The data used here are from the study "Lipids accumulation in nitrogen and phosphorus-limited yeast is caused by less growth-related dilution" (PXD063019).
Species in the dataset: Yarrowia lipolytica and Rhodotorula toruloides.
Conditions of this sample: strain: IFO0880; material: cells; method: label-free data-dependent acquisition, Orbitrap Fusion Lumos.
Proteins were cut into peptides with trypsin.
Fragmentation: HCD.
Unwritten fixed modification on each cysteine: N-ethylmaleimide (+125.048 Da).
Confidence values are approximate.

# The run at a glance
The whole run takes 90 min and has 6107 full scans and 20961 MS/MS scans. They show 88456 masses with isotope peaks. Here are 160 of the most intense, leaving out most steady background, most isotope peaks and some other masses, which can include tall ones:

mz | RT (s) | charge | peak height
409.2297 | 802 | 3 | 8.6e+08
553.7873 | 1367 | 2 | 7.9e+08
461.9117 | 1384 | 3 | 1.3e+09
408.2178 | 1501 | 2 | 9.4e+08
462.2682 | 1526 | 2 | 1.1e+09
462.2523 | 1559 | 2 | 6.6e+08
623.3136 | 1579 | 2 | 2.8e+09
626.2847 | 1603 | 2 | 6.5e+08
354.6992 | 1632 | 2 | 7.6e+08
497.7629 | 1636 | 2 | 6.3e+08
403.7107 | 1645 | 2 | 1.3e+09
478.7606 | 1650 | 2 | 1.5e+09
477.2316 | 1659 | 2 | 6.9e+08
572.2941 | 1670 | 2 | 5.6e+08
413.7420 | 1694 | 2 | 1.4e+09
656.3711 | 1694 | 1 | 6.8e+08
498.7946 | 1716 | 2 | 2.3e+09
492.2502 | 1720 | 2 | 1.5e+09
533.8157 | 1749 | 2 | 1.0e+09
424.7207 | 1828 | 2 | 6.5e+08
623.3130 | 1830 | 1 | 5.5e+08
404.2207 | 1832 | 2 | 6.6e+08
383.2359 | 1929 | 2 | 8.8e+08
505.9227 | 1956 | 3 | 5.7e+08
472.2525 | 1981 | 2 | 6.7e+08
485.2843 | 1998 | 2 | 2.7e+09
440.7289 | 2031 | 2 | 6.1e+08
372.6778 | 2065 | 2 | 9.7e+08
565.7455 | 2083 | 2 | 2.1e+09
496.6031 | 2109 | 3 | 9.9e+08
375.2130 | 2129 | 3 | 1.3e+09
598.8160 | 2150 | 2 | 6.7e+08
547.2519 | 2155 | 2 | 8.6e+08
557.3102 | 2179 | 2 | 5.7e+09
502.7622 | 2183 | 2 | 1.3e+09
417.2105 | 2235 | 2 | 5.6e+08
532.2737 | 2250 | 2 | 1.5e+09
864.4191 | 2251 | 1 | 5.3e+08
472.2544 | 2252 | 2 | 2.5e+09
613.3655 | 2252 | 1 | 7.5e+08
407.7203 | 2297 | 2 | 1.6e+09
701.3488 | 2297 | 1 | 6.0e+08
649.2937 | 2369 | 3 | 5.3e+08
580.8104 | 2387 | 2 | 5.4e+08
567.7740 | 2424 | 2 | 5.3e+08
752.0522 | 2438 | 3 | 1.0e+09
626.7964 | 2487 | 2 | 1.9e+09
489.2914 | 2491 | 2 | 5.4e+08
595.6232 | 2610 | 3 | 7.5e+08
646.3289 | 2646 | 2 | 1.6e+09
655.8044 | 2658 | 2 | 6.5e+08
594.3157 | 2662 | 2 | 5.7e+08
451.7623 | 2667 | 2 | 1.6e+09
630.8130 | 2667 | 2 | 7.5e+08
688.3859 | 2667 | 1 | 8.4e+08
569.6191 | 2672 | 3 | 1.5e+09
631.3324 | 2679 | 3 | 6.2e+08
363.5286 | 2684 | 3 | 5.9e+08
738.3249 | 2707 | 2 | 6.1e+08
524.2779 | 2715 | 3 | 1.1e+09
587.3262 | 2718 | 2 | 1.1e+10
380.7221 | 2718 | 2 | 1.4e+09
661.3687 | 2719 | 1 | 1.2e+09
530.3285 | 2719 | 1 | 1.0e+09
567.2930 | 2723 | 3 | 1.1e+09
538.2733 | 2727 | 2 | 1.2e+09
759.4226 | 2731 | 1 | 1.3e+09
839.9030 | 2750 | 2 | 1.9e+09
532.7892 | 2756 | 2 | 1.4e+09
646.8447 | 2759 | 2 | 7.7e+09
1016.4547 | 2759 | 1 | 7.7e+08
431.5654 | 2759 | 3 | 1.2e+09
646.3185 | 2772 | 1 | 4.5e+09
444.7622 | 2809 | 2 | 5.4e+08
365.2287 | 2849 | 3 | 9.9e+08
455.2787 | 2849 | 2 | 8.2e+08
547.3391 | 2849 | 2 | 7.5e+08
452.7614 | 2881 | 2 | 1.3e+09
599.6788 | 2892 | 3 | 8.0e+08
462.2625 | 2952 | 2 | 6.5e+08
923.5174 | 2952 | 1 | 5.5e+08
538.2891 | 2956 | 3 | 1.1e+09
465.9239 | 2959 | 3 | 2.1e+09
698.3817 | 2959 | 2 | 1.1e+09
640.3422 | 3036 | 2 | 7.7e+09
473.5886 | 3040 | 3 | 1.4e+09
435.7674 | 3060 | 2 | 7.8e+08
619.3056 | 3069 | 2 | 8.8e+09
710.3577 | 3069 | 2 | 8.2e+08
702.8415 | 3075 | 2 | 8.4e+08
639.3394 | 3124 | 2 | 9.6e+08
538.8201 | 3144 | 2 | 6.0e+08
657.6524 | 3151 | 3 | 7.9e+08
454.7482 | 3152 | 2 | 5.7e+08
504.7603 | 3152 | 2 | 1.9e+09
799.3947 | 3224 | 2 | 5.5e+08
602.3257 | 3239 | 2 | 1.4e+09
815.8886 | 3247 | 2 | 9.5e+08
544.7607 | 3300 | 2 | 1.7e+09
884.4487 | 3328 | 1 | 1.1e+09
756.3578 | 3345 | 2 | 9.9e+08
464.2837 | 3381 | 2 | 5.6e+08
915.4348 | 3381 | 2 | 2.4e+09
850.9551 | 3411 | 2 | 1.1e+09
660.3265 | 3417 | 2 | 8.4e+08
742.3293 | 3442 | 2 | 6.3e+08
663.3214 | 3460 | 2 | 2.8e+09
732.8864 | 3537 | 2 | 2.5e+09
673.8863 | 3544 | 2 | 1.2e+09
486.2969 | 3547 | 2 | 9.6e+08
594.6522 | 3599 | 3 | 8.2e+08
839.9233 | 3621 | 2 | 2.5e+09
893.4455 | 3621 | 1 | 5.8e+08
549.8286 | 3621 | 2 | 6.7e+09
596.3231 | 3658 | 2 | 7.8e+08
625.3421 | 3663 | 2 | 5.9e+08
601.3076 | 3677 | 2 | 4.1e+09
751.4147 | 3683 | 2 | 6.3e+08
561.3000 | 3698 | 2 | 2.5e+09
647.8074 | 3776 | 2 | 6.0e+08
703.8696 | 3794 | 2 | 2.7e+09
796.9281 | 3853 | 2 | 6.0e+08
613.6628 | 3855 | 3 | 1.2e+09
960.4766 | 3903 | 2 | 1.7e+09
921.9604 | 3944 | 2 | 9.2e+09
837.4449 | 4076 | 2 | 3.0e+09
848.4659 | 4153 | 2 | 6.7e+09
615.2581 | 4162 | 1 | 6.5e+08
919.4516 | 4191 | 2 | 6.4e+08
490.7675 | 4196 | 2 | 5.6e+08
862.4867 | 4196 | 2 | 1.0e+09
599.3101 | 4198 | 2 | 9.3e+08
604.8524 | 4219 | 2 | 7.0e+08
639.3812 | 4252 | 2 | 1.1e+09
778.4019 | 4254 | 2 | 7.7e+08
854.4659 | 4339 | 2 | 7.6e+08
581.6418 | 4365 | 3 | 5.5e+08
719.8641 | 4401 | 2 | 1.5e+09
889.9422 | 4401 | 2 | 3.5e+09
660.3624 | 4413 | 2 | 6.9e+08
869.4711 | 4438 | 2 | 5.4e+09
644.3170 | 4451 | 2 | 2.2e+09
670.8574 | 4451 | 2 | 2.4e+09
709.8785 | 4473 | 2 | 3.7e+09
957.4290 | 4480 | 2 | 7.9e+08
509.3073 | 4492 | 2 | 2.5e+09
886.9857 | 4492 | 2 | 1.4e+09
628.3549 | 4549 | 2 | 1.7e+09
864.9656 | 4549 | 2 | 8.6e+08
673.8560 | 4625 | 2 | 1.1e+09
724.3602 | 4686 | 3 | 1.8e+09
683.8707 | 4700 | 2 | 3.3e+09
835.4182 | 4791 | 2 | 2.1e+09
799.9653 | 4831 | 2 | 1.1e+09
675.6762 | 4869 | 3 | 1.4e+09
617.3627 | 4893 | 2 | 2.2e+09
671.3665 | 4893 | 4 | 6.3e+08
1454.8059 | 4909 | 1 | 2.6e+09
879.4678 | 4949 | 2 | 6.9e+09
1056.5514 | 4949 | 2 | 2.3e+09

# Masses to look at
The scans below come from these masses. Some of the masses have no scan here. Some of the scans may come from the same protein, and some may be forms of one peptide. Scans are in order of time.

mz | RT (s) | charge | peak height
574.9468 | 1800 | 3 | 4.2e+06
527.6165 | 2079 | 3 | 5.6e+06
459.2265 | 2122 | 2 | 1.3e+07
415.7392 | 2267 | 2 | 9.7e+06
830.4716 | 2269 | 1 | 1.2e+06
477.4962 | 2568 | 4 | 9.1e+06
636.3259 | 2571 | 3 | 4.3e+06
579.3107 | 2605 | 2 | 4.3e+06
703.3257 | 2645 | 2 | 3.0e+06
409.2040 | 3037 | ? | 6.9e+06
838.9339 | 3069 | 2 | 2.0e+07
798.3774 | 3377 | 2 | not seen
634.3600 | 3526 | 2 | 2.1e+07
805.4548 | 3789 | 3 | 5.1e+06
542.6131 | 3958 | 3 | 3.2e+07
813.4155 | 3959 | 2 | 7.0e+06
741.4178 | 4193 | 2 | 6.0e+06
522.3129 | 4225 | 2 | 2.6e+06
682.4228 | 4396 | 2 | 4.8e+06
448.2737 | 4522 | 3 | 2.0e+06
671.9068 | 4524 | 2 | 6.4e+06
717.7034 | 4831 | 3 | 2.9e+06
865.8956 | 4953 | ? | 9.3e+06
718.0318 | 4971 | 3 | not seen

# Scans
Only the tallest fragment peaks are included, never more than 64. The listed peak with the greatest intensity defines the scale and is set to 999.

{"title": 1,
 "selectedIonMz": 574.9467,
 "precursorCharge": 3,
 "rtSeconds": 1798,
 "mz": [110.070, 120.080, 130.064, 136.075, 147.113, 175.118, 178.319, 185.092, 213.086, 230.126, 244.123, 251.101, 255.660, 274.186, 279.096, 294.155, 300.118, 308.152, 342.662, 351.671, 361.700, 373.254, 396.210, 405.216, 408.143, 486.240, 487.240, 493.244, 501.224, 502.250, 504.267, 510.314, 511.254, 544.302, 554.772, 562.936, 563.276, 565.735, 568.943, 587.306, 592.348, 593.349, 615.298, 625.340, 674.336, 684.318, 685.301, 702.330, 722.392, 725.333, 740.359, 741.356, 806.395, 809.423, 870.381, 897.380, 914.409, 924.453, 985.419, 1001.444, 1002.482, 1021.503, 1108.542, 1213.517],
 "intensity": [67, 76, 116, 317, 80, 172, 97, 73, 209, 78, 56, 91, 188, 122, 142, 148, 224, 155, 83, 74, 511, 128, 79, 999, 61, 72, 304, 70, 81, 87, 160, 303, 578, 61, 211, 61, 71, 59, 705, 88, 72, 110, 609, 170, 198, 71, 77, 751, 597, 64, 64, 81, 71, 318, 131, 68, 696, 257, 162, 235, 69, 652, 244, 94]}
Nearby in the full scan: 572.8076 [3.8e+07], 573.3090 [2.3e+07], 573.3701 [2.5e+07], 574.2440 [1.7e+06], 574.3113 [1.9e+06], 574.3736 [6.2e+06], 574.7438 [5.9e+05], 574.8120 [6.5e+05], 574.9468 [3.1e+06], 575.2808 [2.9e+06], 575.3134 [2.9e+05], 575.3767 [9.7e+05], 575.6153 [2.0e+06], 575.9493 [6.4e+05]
Top hit: RGSWQSPDSPDHVVR - 99%
Protein: BY PROTMAP: gi|472580502|gb|EMS18298.1| proton-dependent oligopeptide transporter, POT family [Rhodosporidium toruloides NP11] gi|647402270|emb|CDR48552.1| RHTO0S18e02608g1_1 [Rhodosporidium torulo... (FGENESH: predicted gene_4.30, A0A0K3CBZ2)
Identified fragments:
405.216,y7²⁺
702.330,b6
568.943,p-H2O³⁺
914.409,b8
1021.503,y9
615.298,b5
722.392,y6
511.254,y9²⁺
361.700,y6²⁺
809.423,y7
487.240,b4
510.314,y4
924.453,y8
1108.542,y10
1001.444,b9
300.118,int. SPD
554.772,y10²⁺
213.086,int. PD
674.336,a6
255.660,y4²⁺
175.118,y1
625.340,y5
308.152,b5²⁺
373.254,y3
274.186,y2
1213.517,b11
587.306,a5
502.250,y9-H2O²⁺
342.662,b6-H2O²⁺
501.224,b9²⁺
396.210,y7-H2O²⁺
685.301,b6-NH3
351.671,b6²⁺
185.092,int. SP
684.318,b6-H2O
897.380,b8-NH3
110.070,imm. H
725.333,b13²⁺
244.123,b4²⁺

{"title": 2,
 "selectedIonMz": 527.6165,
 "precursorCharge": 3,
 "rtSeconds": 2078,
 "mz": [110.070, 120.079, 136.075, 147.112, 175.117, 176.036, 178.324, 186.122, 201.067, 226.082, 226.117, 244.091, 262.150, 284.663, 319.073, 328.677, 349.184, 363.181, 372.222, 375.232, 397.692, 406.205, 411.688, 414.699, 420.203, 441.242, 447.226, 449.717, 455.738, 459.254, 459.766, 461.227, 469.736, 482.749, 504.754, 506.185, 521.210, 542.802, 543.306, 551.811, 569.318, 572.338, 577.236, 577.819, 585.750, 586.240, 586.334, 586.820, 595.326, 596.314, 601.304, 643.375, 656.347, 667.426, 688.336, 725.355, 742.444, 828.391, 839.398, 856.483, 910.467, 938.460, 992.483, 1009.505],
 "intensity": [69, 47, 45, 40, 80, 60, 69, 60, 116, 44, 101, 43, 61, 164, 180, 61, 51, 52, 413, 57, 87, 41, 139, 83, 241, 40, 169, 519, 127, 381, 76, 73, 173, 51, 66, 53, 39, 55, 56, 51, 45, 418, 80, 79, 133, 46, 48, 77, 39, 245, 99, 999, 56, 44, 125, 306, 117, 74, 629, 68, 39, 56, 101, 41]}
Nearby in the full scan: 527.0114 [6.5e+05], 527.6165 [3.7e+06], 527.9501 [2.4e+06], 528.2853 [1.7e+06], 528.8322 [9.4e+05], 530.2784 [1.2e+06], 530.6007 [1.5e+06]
Top hit: GERGPVENVAISPQK - 99%
Protein: BY PROTMAP: gi|472585678|gb|EMS23229.1| GDP-fucose protein O-fucosyltransferase family protein [Rhodosporidium toruloides NP11] gi|647400635|emb|CDR46295.1| RHTO0S12e02520g1_1 [Rhodosporidium torul... (FGENESH: predicted gene_14.161, A0A0K3CQJ8)
Identified fragments:
643.375,y6
839.398,b8
572.338,y5
372.222,y3
459.254,y4
725.355,b7
596.314,b6
420.203,b8²⁺
469.736,b9²⁺
411.688,b8-NH3²⁺
742.444,y7
992.483,b10-NH3
226.117,int. PQ
461.227,b9-NH3²⁺
856.483,y8
543.306,y10²⁺ 13C
938.460,b9
542.802,y10²⁺
363.181,b7²⁺
226.082,int. EN-H2O
244.091,int. EN
1009.505,b10
147.112,y1
441.242,y4-H2O
910.467,a9

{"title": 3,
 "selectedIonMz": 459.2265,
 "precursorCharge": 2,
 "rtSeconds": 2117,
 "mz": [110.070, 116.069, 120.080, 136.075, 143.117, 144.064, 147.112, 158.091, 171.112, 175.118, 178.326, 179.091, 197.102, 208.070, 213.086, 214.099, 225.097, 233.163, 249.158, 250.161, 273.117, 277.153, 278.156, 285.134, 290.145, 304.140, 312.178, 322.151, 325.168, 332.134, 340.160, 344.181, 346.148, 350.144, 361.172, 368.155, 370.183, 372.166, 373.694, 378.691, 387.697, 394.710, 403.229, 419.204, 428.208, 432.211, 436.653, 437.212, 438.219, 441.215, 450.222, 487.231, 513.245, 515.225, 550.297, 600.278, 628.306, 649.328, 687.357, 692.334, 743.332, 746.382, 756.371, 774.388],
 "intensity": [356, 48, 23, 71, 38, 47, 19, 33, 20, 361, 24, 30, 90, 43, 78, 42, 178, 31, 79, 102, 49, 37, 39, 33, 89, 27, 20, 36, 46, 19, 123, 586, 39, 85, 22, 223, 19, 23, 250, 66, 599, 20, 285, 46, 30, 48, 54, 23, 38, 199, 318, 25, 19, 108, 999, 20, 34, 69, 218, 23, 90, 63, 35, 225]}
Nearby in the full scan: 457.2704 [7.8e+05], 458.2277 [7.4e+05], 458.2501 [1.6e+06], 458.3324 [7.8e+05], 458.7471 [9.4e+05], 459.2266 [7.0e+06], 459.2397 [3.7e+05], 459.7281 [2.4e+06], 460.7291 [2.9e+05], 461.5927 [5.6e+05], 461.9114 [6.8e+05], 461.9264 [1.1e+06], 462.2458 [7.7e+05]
Top hit: [+42.0106]-TSHFIDR - 99%
Protein: BY PROTMAP: gi|472586618|gb|EMS24137.1| histidine triad nucleotide binding protein [Rhodosporidium toruloides NP11] gi|647398027|emb|CDR41591.1| RHTO0S06e03290g1_1 [Rhodosporidium toruloides] (FGENESH: predicted gene_3.313, A0A0K3CFM1)
Identified fragments:
550.297,y4
387.697,y6²⁺
344.181,y5²⁺
175.118,y1
110.070,imm. H
450.222,p-H2O²⁺
403.229,y3
774.388,y6
368.155,b3
687.357,y5
225.097,int. SH
340.160,a3
515.225,b4
197.102,int. SH-CO
743.332,b6
290.145,y2
350.144,b3-H2O
213.086,b2-H2O
378.691,y6-H2O²⁺
273.117,y2-NH3
116.069,a1
144.064,b1
756.371,y6-H2O
628.306,b5
285.134,int. HF
158.091,y1-NH3
487.231,a4
120.080,imm. F
372.166,b6²⁺
513.245,int. HFID

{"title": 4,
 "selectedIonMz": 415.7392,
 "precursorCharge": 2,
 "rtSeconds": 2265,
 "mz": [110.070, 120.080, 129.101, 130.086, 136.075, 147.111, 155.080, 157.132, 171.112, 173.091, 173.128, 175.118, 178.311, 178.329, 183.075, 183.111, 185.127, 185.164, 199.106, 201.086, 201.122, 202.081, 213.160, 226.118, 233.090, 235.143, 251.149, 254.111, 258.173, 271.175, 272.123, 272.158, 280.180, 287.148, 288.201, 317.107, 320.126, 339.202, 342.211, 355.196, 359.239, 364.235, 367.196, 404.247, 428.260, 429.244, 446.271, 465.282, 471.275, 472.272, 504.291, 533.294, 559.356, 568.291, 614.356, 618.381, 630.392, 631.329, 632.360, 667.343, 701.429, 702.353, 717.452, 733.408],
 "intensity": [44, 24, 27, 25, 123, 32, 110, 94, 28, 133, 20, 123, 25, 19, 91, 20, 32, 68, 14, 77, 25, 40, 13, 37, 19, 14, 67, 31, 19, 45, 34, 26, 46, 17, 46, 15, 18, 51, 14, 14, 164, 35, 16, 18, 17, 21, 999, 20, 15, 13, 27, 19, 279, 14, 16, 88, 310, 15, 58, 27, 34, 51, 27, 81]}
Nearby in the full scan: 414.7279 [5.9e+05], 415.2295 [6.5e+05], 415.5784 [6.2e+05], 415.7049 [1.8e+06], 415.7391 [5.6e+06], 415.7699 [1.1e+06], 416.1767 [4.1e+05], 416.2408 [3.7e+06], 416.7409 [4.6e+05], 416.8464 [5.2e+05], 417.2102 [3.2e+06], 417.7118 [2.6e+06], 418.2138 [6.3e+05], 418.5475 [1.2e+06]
Top hit: EAALSALR - 99%
Protein: a variant or close relative of E2 ubiquitin-conjugating enzyme (Rt10032_c03g1517, A0A511KAW0)
Identified fragments:
446.271,y4
630.392,y6
559.356,y5
359.239,y3
173.091,a2
175.118,y1
157.132,int. AL-CO
183.075,b2-H2O
201.086,b2
288.201,y2
280.180,y5²⁺
271.175,y2-NH3
272.123,b3
701.429,y7
185.127,int. AL
254.111,b3-H2O
272.158,int. ALS
201.122,int. LS
429.244,y4-NH3
183.111,int. LS-H2O
173.128,int. LS-CO
428.260,y4-H2O
367.196,b4-H2O
342.211,y3-NH3

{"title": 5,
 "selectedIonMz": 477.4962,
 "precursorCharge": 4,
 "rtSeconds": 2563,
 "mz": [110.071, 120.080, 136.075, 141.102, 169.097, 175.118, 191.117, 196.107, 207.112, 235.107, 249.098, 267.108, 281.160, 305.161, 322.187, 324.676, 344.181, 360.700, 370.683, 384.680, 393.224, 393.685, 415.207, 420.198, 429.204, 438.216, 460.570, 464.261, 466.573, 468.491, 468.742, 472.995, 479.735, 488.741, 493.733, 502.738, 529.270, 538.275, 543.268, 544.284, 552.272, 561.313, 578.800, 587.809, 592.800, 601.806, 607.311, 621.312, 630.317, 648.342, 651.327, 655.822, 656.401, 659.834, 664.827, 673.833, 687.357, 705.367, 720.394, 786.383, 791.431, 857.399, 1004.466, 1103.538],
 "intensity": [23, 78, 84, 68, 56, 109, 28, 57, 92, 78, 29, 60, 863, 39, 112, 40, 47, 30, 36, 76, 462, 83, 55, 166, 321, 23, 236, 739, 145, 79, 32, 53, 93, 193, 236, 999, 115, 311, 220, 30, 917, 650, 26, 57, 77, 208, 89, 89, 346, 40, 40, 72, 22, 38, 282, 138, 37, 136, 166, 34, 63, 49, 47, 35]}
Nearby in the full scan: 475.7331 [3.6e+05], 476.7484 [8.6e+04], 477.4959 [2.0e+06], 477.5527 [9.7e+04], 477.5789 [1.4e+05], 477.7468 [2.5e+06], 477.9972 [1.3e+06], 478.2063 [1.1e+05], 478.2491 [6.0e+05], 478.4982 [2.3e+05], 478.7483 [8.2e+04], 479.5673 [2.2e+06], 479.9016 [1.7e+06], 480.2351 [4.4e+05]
Top hit: EHERPHAFVVGSPAAFR - 99%
Protein: NAD dependent oxidoreductase (Rt10032_c08g3437, A0A511KGB8)
Identified fragments:
502.738,b8²⁺
552.272,b9²⁺
281.160,y5²⁺
464.261,y4
561.313,y5
393.224,y3
630.317,b11²⁺
429.204,b7²⁺
664.827,b12-H2O²⁺
493.733,b8-H2O²⁺
543.268,b9-H2O²⁺
601.806,b10²⁺
420.198,b7-H2O²⁺
673.833,b12²⁺
705.367,y7
529.270,b15³⁺
322.187,y2
175.118,y1
621.312,b11-H2O²⁺
393.685,b6²⁺
120.080,imm. F
592.800,b10-H2O²⁺
384.680,b6-H2O²⁺
141.102,int. PA-CO
267.108,b2
169.097,int. PA
472.995,p-H2O⁴⁺
857.399,b7
344.181,y7-H2O²⁺
1004.466,b8
324.676,y6²⁺
648.342,y6
305.161,y2-NH3
687.357,y7-H2O
1103.538,b9
544.284,y5-NH3
249.098,b2-H2O
110.071,imm. H

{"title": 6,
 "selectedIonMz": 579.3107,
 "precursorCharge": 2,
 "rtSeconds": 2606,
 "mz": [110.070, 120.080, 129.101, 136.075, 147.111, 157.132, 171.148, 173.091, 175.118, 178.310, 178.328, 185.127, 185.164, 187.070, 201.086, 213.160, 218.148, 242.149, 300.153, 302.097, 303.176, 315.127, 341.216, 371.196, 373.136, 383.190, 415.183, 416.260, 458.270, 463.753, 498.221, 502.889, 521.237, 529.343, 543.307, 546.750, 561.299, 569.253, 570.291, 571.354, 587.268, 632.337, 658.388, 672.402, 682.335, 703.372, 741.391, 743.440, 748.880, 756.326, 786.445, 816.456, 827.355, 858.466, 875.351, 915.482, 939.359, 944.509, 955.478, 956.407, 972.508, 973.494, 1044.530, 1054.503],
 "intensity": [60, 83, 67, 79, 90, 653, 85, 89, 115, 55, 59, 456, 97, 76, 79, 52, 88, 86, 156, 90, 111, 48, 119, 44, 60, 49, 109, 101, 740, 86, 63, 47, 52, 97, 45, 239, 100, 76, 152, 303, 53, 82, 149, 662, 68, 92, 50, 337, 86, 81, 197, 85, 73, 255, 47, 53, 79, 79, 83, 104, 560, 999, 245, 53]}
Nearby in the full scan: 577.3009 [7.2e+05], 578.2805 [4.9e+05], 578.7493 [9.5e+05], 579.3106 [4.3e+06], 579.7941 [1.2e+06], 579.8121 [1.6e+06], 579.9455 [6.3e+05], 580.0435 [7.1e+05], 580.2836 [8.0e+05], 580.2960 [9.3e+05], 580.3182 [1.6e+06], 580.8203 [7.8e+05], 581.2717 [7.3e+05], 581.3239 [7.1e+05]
Top hit: LADDATLPVSR - 85%; or LADDATIPVSR - 10%
Protein: BY PROTMAP: gi|472580375|gb|EMS18182.1| telomeric DNA binding protein [Rhodosporidium toruloides NP11] gi|647402902|emb|CDR49088.1| RHTO0S23e00386g1_1 [Rhodosporidium toruloides] (FGENESH: predicted gene_5.179, A0A0K3CD09)
Identified fragments, taking the likeliest candidate:
973.494,y9
458.270,y4
672.402,y6
157.132,a2
185.127,b2
743.440,y7
571.354,y5
858.466,y8
1044.530,y10
300.153,b3
175.118,y1
415.183,b4
302.097,int. ADD
173.091,int. AT
955.478,y9-H2O
187.070,int. AD
569.253,b6-H2O
682.335,b7-H2O
373.136,int. ADDA
587.268,b6
Probably co-isolated: ALGEQELIQR [z=2] - b3 242.149, y2 303.176, y3 416.260, y4 529.343, y5 658.388, y6 786.445, y7 915.482, y8 972.508

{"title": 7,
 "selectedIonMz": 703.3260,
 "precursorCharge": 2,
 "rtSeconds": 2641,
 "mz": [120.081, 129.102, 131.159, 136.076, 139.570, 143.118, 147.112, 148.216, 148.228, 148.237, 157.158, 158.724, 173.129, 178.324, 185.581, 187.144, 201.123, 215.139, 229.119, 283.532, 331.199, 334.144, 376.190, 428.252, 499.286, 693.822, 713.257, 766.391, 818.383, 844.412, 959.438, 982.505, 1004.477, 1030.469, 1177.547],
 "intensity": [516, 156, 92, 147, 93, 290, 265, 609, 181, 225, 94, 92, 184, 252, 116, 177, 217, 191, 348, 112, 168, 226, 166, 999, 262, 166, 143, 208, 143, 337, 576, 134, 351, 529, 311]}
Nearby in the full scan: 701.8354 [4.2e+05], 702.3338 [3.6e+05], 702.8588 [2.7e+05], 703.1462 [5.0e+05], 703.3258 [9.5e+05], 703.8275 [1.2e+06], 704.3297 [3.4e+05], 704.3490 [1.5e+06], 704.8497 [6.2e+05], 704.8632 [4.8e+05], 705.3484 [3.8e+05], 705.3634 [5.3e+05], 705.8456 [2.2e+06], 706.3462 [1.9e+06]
Top hit: LDFADTEDAPPSK - 99%
Protein: RRM domain-containing protein (AAT19DRAFT_15821, A0A2T0A4X6)
Identified fragments:
428.252,y4
959.438,y9
1030.469,y10
120.081,imm. F
229.119,b2
844.412,y8
1177.547,y11
147.112,y1
499.286,y5
201.123,a2
331.199,y3
376.190,b3
129.102,y1-H2O

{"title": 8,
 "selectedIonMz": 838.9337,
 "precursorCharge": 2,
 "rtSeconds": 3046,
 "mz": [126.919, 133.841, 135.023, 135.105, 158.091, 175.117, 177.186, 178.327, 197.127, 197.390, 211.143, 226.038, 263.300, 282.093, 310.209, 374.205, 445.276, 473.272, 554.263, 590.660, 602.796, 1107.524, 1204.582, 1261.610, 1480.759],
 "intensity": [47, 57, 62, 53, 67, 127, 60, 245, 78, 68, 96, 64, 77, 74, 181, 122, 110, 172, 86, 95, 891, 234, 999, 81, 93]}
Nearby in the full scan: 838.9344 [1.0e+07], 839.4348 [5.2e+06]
Top hit: VPLYPPSSQTAYTPR - 90%
Protein: E2 ubiquitin-conjugating enzyme (Rt10032_c03g1517, A0A511KAW0)
Identified fragments:
1204.582,y11
602.796,y11²⁺
1107.524,y10
310.209,b3
473.272,b4
175.117,y1
374.205,int. PLY
445.276,a4
211.143,int. PL
197.127,b2
158.091,y1-NH3

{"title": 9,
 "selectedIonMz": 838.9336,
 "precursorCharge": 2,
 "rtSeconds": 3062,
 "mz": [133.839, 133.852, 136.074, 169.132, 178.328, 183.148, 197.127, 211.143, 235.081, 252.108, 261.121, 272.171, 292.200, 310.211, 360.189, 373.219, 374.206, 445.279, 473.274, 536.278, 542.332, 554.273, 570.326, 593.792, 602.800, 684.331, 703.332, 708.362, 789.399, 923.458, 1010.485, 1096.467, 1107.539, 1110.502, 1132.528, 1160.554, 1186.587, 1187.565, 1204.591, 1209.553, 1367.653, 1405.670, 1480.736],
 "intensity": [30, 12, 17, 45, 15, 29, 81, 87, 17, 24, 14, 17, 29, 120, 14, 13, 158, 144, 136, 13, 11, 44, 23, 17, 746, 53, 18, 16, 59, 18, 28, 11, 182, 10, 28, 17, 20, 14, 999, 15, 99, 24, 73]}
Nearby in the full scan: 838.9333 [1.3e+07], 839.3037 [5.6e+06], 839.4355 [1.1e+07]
The same precursor as scan 8 and at about the same time. The peaks in common include that scan's b2, b3, b4, y10, y11 and y11²⁺.
Top hit: VPLYPPSSQTAYTPR - 99%
Protein: E2 ubiquitin-conjugating enzyme (Rt10032_c03g1517, A0A511KAW0)
Identified fragments:
1204.591,y11
602.800,y11²⁺
1107.539,y10
374.206,int. PLY
445.279,a4
473.274,b4
310.211,b3
1367.653,y12
211.143,int. PL
197.127,b2
1480.736,y13
789.399,y14²⁺
684.331,y12²⁺
169.132,a2
554.273,y10²⁺
183.148,int. PL-CO
292.200,b3-H2O
1010.485,y9
570.326,b5
1186.587,y11-H2O
923.458,y8
136.074,imm. Y
272.171,y2
593.792,y11-H2O²⁺
708.362,y6
1187.565,y11-NH3
261.121,int. YP
536.278,y4
373.219,y3
542.332,a5

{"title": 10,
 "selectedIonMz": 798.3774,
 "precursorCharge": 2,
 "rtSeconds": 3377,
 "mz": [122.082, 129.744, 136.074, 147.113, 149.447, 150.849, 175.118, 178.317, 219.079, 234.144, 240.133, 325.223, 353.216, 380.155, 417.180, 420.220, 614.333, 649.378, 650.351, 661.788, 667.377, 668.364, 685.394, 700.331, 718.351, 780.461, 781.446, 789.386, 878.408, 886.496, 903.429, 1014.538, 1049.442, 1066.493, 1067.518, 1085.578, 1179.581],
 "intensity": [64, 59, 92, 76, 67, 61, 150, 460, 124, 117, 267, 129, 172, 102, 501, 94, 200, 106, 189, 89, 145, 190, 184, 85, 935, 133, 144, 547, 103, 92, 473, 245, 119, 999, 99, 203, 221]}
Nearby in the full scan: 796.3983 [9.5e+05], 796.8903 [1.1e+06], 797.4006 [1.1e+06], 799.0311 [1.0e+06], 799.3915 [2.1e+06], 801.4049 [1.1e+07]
Top hit: unassigned

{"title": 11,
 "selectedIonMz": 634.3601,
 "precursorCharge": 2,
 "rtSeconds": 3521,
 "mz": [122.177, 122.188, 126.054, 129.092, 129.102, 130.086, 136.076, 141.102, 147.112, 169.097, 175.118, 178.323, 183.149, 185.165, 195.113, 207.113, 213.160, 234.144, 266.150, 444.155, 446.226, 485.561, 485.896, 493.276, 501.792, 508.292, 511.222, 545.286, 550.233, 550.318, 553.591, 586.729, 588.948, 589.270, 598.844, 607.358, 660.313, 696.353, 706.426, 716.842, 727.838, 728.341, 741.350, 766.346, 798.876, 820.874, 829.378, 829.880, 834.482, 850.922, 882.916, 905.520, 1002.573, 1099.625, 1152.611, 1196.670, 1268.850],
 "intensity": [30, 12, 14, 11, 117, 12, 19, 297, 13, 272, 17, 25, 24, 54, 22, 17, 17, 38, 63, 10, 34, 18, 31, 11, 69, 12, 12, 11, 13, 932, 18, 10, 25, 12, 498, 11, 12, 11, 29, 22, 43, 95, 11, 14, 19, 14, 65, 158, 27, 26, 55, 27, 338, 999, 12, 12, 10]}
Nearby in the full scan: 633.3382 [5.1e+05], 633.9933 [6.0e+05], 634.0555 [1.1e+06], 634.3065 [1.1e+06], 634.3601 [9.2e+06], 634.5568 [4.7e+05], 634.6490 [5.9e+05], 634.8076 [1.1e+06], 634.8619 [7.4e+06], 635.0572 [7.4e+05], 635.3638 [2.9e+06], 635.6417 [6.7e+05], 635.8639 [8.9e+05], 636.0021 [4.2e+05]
Top hit: APPPAQVVSFVR - 99%
Protein: BY PROTMAP: gi|472585678|gb|EMS23229.1| GDP-fucose protein O-fucosyltransferase family protein [Rhodosporidium toruloides NP11] gi|647400635|emb|CDR46295.1| RHTO0S12e02520g1_1 [Rhodosporidium torul... (FGENESH: predicted gene_14.161, A0A0K3CQJ8)
Identified fragments:
1099.625,y10
550.318,y10²⁺
598.844,y11²⁺
1002.573,y9
141.102,a2
169.097,b2
501.792,y9²⁺
266.150,b3
706.426,y6
905.520,y8
834.482,y7
195.113,int. PP
175.118,y1
508.292,y4
1196.670,y11
493.276,y9-NH3²⁺
607.358,y5

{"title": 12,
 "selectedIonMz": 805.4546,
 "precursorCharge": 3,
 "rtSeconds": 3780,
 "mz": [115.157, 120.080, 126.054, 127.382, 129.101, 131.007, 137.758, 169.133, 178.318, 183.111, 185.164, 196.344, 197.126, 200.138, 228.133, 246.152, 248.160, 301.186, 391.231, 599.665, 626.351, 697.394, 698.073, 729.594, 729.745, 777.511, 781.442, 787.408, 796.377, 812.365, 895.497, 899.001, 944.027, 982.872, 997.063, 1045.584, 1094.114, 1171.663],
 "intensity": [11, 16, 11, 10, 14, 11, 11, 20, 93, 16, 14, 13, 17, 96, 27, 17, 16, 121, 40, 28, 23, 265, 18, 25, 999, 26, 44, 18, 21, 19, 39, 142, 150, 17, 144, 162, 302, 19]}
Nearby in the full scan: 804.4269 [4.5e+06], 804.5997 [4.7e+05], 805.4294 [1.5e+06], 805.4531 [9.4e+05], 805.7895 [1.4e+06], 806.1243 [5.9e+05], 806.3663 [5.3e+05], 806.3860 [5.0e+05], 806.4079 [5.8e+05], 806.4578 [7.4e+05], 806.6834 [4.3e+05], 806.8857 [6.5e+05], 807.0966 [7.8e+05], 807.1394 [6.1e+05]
Top hit: NIPPPVPGATGPRPLPAGVPVEPGK - 90%
Protein: RRM domain-containing protein (AAT19DRAFT_15821, A0A2T0A4X6)
Identified fragments:
729.745,y23³⁺
1094.114,y23²⁺
697.394,b7-H2O
1045.584,y22²⁺
997.063,y21²⁺
899.001,y19²⁺
301.186,y3
200.138,a2
781.442,b16²⁺
391.231,int. PPPV
228.133,b2
626.351,y6
169.133,int. PV-CO
197.126,int. PV
129.101,y1-H2O

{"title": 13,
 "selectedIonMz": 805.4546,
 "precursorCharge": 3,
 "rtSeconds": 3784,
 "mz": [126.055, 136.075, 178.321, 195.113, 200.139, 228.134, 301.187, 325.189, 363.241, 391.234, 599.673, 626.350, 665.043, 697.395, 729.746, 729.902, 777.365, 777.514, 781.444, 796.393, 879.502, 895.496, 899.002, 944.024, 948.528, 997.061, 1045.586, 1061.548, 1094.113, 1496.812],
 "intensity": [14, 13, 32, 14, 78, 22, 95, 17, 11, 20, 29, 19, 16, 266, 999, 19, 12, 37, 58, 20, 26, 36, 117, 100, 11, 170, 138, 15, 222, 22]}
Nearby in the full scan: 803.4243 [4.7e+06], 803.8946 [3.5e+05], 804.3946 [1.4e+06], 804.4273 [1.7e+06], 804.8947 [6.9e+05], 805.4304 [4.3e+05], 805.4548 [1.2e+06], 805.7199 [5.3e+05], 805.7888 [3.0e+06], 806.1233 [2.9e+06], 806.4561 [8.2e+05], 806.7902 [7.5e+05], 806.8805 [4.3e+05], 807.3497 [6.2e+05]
The same precursor as scan 12 and at about the same time. Shared peaks include that scan's b16²⁺, y3, y6, y19²⁺, y21²⁺, y22²⁺, y23²⁺ and y23³⁺.
Top hit: NIPPPVPGATGPRPLPAGVPVEPGK - 90%
Protein: RRM domain-containing protein (AAT19DRAFT_15821, A0A2T0A4X6)
Identified fragments:
729.746,y23³⁺
697.395,b7-H2O
1094.113,y23²⁺
997.061,y21²⁺
1045.586,y22²⁺
899.002,y19²⁺
301.187,y3
200.139,a2
781.444,b16²⁺
228.134,b2
391.234,int. PPPV
626.350,y6
325.189,b3
195.113,int. PP
948.528,y20²⁺

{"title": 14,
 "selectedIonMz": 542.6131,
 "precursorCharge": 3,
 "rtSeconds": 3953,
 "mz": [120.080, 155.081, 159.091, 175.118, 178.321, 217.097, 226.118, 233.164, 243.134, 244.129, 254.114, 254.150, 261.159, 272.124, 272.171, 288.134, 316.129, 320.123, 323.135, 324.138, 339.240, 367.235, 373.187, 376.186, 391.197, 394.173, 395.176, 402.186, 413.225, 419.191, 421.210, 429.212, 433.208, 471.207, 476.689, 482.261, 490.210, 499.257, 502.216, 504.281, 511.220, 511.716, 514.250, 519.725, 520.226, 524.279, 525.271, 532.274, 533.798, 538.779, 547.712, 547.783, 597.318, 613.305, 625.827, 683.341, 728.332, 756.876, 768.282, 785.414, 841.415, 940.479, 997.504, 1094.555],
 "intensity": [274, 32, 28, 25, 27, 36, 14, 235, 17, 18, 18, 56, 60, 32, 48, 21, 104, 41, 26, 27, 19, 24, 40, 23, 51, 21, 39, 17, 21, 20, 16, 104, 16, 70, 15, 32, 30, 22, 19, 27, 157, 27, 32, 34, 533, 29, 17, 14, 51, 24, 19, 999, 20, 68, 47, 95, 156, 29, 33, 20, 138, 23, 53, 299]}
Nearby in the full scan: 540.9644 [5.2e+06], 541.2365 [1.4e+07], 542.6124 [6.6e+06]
Top hit: LFDGVPGVIDAETHR - 99%
Protein: RRM domain-containing protein (FGENESH: predicted gene_2.77, A0A0K3C8T3)
Identified fragments:
547.783,y10²⁺
1094.555,y10
120.080,imm. F
233.164,a2
728.332,y6
841.415,y7
683.341,y13²⁺
613.305,y5
261.159,b2
254.150,int. GVP
997.504,y9
625.827,y12²⁺
320.123,int. FDG
272.124,int. DGV
482.261,int. PGVID
155.081,int. PG
756.876,y14²⁺
504.281,a5
175.118,y1
538.779,y10-H2O²⁺
367.235,int. PGVI
940.479,y8
376.186,b3
499.257,y9²⁺
413.225,y3
419.191,int. FDGV
597.318,y11²⁺
785.414,b8
433.208,b4
421.210,y7²⁺
532.274,b5

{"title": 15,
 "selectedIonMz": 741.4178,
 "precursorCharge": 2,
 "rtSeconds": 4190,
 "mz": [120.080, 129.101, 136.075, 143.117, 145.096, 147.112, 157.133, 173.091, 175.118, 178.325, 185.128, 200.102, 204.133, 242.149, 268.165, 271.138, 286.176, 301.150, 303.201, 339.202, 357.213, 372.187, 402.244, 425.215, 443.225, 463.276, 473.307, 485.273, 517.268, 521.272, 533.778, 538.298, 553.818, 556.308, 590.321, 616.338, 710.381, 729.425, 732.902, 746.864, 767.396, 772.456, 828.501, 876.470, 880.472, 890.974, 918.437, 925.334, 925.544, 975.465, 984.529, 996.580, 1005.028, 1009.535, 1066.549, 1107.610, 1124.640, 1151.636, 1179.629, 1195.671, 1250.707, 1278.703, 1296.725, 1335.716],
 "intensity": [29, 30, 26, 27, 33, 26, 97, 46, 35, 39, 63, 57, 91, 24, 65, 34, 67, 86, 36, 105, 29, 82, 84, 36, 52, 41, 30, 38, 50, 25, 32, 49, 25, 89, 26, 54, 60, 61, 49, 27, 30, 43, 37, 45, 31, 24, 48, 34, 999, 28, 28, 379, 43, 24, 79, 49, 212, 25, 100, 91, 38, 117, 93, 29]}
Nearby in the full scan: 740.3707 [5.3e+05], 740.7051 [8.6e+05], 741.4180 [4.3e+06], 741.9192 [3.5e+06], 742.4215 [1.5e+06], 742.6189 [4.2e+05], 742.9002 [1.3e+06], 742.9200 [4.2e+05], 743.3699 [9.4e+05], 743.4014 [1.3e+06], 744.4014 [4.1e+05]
Top hit: RVELPDGLEGLVGK - 99%
Protein: BY PROTMAP: gi|472585678|gb|EMS23229.1| GDP-fucose protein O-fucosyltransferase family protein [Rhodosporidium toruloides NP11] gi|647400635|emb|CDR46295.1| RHTO0S12e02520g1_1 [Rhodosporidium torul... (FGENESH: predicted gene_14.161, A0A0K3CQJ8)
Identified fragments:
1278.703,b12
1179.629,b11
204.133,y2
1066.549,b10
286.176,y3-NH3
710.381,b6
732.902,p-NH3²⁺
772.456,y8
1250.707,a12
303.201,y3
533.778,b10²⁺
880.472,b8
129.101,y1-H2O
473.307,y5
767.396,b7
1335.716,b13
984.529,y10
147.112,y1
590.321,b11²⁺
1151.636,a11
1009.535,b9

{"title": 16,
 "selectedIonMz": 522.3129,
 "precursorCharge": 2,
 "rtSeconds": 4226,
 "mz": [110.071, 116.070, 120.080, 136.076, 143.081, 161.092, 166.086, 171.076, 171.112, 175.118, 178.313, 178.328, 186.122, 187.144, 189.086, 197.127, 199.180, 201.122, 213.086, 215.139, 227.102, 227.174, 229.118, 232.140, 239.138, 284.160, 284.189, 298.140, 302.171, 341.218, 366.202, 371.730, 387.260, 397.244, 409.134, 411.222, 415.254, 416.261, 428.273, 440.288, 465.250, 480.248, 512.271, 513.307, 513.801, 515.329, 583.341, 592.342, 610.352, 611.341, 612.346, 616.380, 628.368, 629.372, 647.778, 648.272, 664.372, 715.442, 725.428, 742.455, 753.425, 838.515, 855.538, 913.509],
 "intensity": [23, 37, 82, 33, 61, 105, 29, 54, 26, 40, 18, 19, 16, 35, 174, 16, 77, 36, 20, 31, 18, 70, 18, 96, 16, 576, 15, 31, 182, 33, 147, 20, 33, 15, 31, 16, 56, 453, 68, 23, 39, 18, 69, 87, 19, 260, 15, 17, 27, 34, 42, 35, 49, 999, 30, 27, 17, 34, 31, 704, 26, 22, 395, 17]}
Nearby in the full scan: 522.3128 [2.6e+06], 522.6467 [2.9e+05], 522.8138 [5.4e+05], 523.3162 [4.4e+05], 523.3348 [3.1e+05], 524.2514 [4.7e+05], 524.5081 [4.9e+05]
Top hit: STLLNVLAGR - 99%
Protein: ABC drug exporter AtrF (Rt10032_c01g0134, A0A511K747)
Identified fragments:
629.372,y6
742.455,y7
284.160,b3-H2O
416.261,y4
855.538,y8
515.329,y5
302.171,b3
189.086,b2
161.092,a2
232.140,y2
513.307,p-H2O²⁺
199.180,int. LL-CO
227.174,int. LL
512.271,b5-NH3
428.273,y8²⁺
415.254,b4
171.076,b2-H2O
628.368,b6
612.346,y6-NH3
175.118,y1
187.144,int. TL-CO
611.341,b6-NH3
387.260,a4
341.218,int. LLN
725.428,y7-NH3
215.139,int. TL
610.352,b6-H2O
440.288,int. LLNV
838.515,y8-NH3
371.730,y7²⁺
513.801,p-NH3²⁺
197.127,int. TL-H2O
397.244,b4-H2O

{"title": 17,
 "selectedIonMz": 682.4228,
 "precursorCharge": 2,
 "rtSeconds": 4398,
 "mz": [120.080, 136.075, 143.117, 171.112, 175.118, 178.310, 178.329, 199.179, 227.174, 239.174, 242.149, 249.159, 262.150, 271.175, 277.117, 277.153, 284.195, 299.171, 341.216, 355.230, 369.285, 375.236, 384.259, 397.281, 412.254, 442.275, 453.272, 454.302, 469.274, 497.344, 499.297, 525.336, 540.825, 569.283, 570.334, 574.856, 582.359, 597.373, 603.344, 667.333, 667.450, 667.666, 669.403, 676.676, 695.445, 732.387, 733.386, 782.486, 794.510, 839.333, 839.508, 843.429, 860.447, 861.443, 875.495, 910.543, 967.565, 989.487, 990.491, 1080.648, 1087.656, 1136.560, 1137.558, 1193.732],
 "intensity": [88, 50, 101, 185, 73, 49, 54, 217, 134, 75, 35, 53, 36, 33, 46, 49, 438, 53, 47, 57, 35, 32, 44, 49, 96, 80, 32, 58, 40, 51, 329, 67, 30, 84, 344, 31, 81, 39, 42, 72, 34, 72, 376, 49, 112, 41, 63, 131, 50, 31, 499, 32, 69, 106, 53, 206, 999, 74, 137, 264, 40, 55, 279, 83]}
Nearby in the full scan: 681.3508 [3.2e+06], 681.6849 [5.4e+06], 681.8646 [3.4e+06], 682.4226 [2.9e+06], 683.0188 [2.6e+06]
Top hit: AVLLGAGLVAGPAVR - 99%
Protein: a variant or close relative of WD repeat protein YBl104C-like protein (Rt10032_c15g5433, A0A511KNH1)
Identified fragments:
967.565,y11
839.508,y9
284.195,b3
669.403,y7
570.334,y6
499.297,y5
1080.648,y12
910.543,y10
171.112,b2
782.486,y8
695.445,b8
143.117,a2
1193.732,y13
582.359,b7
442.275,y4
175.118,y1
525.336,b6
454.302,b5
355.230,int. LLGA
299.171,int. LGAG
497.344,a6
794.510,b9
397.281,b4
341.216,int. AGLV
597.373,y13²⁺
242.149,int. LGA
369.285,a4
667.450,a8
540.825,y12²⁺
Probably co-isolated: LLFEQEDLLSR [z=2] - b2 227.174, y2 262.150, y3 375.236, y5 603.344, y6 732.387, y7 860.447, y8 989.487, y9 1136.560

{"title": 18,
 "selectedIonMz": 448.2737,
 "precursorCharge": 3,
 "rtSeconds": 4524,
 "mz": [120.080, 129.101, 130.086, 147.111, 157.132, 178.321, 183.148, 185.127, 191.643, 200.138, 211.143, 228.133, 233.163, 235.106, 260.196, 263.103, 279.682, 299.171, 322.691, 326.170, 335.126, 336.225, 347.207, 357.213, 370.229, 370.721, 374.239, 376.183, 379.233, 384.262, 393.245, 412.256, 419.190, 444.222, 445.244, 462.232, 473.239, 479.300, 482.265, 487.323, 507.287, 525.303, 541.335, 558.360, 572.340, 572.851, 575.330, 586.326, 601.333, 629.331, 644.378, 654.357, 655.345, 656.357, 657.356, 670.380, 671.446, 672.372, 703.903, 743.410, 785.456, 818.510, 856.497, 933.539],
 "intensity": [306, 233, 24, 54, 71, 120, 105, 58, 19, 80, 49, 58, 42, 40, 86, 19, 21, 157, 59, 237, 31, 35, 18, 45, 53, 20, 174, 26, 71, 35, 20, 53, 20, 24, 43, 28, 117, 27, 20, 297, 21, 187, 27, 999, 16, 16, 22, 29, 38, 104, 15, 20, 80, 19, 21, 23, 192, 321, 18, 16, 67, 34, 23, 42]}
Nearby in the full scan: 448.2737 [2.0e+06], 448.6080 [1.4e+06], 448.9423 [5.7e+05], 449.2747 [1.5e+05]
Top hit: AKPIDFLALNLK - 99%
Protein: Splicing factor Cactin (RHTO0S_01e10748g, A0A061AMN4)
Identified fragments:
558.360,y5
672.372,b6
120.080,imm. F
487.323,y4
326.170,int. PID
129.101,y1-H2O
671.446,y6
525.303,b5
374.239,y3
299.171,int. ALN
473.239,int. PIDF
183.148,int. PI-CO
260.196,y2
655.345,b6-NH3
200.138,b2
157.132,int. LA-CO
785.456,b7
185.127,int. LA
228.133,int. LN
147.111,y1
412.256,int. LALN
211.143,int. PI
357.213,y3-NH3
933.539,y8
235.106,int. DF-CO
336.225,y6²⁺
818.510,y7
586.326,int. PIDFL
541.335,y5-NH3
376.183,int. IDF
130.086,y1-NH3
856.497,b8
657.356,int. PIDFLA
507.287,b5-H2O
279.682,y5²⁺
654.357,b6-H2O
393.245,b4-NH3
263.103,int. DF
572.340,y10²⁺
644.378,a6

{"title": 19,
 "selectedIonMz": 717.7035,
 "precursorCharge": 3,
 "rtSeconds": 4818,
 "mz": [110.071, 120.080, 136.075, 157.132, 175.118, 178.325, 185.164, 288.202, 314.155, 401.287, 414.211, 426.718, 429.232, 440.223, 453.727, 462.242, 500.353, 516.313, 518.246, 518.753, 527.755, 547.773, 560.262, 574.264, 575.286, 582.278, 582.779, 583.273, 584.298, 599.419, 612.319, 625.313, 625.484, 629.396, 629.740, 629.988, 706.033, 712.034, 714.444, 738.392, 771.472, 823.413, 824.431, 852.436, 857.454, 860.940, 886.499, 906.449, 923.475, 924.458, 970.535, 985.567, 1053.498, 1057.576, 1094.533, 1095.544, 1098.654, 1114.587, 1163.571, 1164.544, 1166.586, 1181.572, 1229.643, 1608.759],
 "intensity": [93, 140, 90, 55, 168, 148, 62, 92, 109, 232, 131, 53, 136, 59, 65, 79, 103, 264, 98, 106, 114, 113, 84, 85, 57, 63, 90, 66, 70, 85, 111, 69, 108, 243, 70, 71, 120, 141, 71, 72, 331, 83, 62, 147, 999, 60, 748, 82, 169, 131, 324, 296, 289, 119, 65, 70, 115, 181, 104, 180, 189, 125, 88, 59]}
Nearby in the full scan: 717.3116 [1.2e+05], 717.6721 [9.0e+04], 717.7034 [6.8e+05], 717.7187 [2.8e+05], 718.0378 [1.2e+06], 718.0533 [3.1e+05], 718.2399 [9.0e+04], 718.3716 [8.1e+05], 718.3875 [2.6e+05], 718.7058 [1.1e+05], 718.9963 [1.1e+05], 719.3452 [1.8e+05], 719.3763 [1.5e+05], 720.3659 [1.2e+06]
Top hit: IYHPNINANGSICLDILR - 99%
Protein: E2 ubiquitin-conjugating enzyme (Rt10032_c03g1517, A0A511KAW0)
Identified fragments:
857.454,y6
970.535,y7
516.313,y4
629.396,y5
401.287,y3
1114.587,y9
1164.544,b11-NH3
923.475,b8
175.118,y1
852.436,b7
712.034,p-NH3³⁺
429.232,y6²⁺
414.211,b3
1181.572,b11
1057.576,y8
547.773,b10²⁺
1163.571,b11-H2O
110.071,imm. H
288.202,y2
582.779,b11-NH3²⁺
136.075,imm. Y
906.449,b8-NH3
462.242,b8²⁺
738.392,b6
1095.544,b10 13C
625.313,b5
1094.533,b10
453.727,b8-NH3²⁺
582.278,b11-H2O²⁺
860.940,y15-NH3²⁺
426.718,b7²⁺

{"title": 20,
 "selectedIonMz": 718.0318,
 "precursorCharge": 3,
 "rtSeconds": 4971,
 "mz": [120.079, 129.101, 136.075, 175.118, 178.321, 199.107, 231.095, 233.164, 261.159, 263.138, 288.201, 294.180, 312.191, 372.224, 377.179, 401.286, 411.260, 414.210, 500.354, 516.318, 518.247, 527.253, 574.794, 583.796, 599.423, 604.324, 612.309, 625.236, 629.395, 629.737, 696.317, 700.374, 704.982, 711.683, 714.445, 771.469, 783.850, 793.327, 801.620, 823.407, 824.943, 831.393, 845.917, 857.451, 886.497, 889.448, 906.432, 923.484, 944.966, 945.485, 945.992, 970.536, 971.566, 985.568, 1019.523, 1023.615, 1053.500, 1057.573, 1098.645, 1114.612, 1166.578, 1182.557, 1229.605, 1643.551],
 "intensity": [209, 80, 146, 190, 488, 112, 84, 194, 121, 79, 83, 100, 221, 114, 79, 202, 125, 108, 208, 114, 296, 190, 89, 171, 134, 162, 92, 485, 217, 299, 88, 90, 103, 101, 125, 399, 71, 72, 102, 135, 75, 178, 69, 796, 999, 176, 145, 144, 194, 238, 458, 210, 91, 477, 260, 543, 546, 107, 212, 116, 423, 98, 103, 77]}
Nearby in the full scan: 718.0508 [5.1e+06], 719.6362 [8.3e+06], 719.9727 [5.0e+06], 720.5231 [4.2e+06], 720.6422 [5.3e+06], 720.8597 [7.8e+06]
Relative to scan 19, this peptide measures about 0.98 Da heavier. Shared peaks include scan 19's y2, y3, y4, y5, y6, y7, y8 and y9. Shifted by that mass: that scan's b11 to 1182.557.
Top hit: IYHPNINAN[+0.9840]GSICLDILR - 90%
Protein: E2 ubiquitin-conjugating enzyme (Rt10032_c03g1517, A0A511KAW0)
Identified fragments:
857.451,y6
629.395,y5
970.536,y7
401.286,y3
175.118,y1
136.075,imm. Y
906.432,b8-NH3
923.484,b8
1114.612,y9
516.318,y4
414.210,b3
1057.573,y8
1229.605,y10
1182.557,b11
288.201,y2

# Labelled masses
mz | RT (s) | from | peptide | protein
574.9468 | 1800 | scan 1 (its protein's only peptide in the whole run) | RGSWQSPDSPDHVVR | BY PROTMAP: gi|472580502|gb|EMS18298.1| proton-dependent oligopeptide transporter, POT family [Rhodosporidium toruloides NP11] gi|647402270|emb|CDR48552.1| RHTO0S18e02608g1_1 [Rhodosporidium torulo... (A0A0K3CBZ2) (rests on one peptide)
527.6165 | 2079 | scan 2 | GERGPVENVAISPQK | BY PROTMAP: gi|472585678|gb|EMS23229.1| GDP-fucose protein O-fucosyltransferase family protein [Rhodosporidium toruloides NP11] gi|647400635|emb|CDR46295.1| RHTO0S12e02520g1_1 [Rhodosporidium torul... (A0A0K3CQJ8)
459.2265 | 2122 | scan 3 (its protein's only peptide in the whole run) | [+42.0106]-TSHFIDR | BY PROTMAP: gi|472586618|gb|EMS24137.1| histidine triad nucleotide binding protein [Rhodosporidium toruloides NP11] gi|647398027|emb|CDR41591.1| RHTO0S06e03290g1_1 [Rhodosporidium toruloides] (A0A0K3CFM1) (rests on one peptide)
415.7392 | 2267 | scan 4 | EAALSALR | a variant or close relative of E2 ubiquitin-conjugating enzyme (A0A511KAW0)
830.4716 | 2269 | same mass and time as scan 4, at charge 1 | EAALSALR | a variant or close relative of E2 ubiquitin-conjugating enzyme (A0A511KAW0)
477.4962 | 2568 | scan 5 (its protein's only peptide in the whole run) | EHERPHAFVVGSPAAFR | NAD dependent oxidoreductase (A0A511KGB8) (rests on one peptide)
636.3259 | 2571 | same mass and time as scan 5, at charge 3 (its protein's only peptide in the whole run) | EHERPHAFVVGSPAAFR | NAD dependent oxidoreductase (A0A511KGB8) (rests on one peptide)
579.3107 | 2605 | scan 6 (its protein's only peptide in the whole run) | LADDATLPVSR | BY PROTMAP: gi|472580375|gb|EMS18182.1| telomeric DNA binding protein [Rhodosporidium toruloides NP11] gi|647402902|emb|CDR49088.1| RHTO0S23e00386g1_1 [Rhodosporidium toruloides] (A0A0K3CD09) (rests on one peptide)
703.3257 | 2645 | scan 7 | LDFADTEDAPPSK | RRM domain-containing protein (A0A2T0A4X6)
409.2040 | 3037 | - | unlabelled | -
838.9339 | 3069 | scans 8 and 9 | VPLYPPSSQTAYTPR | E2 ubiquitin-conjugating enzyme (A0A511KAW0)
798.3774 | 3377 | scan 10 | unlabelled | -
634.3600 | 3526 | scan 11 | APPPAQVVSFVR | BY PROTMAP: gi|472585678|gb|EMS23229.1| GDP-fucose protein O-fucosyltransferase family protein [Rhodosporidium toruloides NP11] gi|647400635|emb|CDR46295.1| RHTO0S12e02520g1_1 [Rhodosporidium torul... (A0A0K3CQJ8)
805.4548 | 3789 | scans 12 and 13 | NIPPPVPGATGPRPLPAGVPVEPGK | RRM domain-containing protein (A0A2T0A4X6)
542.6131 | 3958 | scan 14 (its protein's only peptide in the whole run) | LFDGVPGVIDAETHR | RRM domain-containing protein (A0A0K3C8T3) (rests on one peptide)
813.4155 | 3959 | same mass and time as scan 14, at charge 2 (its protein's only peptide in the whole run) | LFDGVPGVIDAETHR | RRM domain-containing protein (A0A0K3C8T3) (rests on one peptide)
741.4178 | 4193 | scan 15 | RVELPDGLEGLVGK | BY PROTMAP: gi|472585678|gb|EMS23229.1| GDP-fucose protein O-fucosyltransferase family protein [Rhodosporidium toruloides NP11] gi|647400635|emb|CDR46295.1| RHTO0S12e02520g1_1 [Rhodosporidium torul... (A0A0K3CQJ8)
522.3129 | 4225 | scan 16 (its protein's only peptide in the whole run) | STLLNVLAGR | ABC drug exporter AtrF (A0A511K747) (rests on one peptide)
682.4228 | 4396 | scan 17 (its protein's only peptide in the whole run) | AVLLGAGLVAGPAVR | a variant or close relative of WD repeat protein YBl104C-like protein (A0A511KNH1) (rests on one peptide)
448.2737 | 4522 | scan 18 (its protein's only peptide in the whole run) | AKPIDFLALNLK | Splicing factor Cactin (A0A061AMN4) (rests on one peptide)
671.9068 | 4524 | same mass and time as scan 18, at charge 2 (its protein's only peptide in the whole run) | AKPIDFLALNLK | Splicing factor Cactin (A0A061AMN4) (rests on one peptide)
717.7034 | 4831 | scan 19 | IYHPNINANGSICLDILR | E2 ubiquitin-conjugating enzyme (A0A511KAW0)
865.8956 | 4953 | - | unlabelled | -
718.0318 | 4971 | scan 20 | IYHPNINAN[+0.9840]GSICLDILR | E2 ubiquitin-conjugating enzyme (A0A511KAW0)

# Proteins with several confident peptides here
- Scans 2, 11 and 15: 3 peptides of BY PROTMAP: gi|472585678|gb|EMS23229.1| GDP-fucose protein O-fucosyltransferase family protein [Rhodosporidium toruloides NP11] gi|647400635|emb|CDR46295.1| RHTO0S12e02520g1_1 [Rhodosporidium torul... (FGENESH: predicted gene_14.161, A0A0K3CQJ8). These scans cover residues 320-346 and 575-588 of its 675 residues.
- Scans 4, 8, 9, 19 and 20: 3 peptides of E2 ubiquitin-conjugating enzyme (Rt10032_c03g1517, A0A511KAW0) or of its close relatives.
- Scans 7, 12 and 13: 2 peptides of RRM domain-containing protein (AAT19DRAFT_15821, A0A2T0A4X6). These scans cover residues 87-99 and 175-199 of its 450 residues.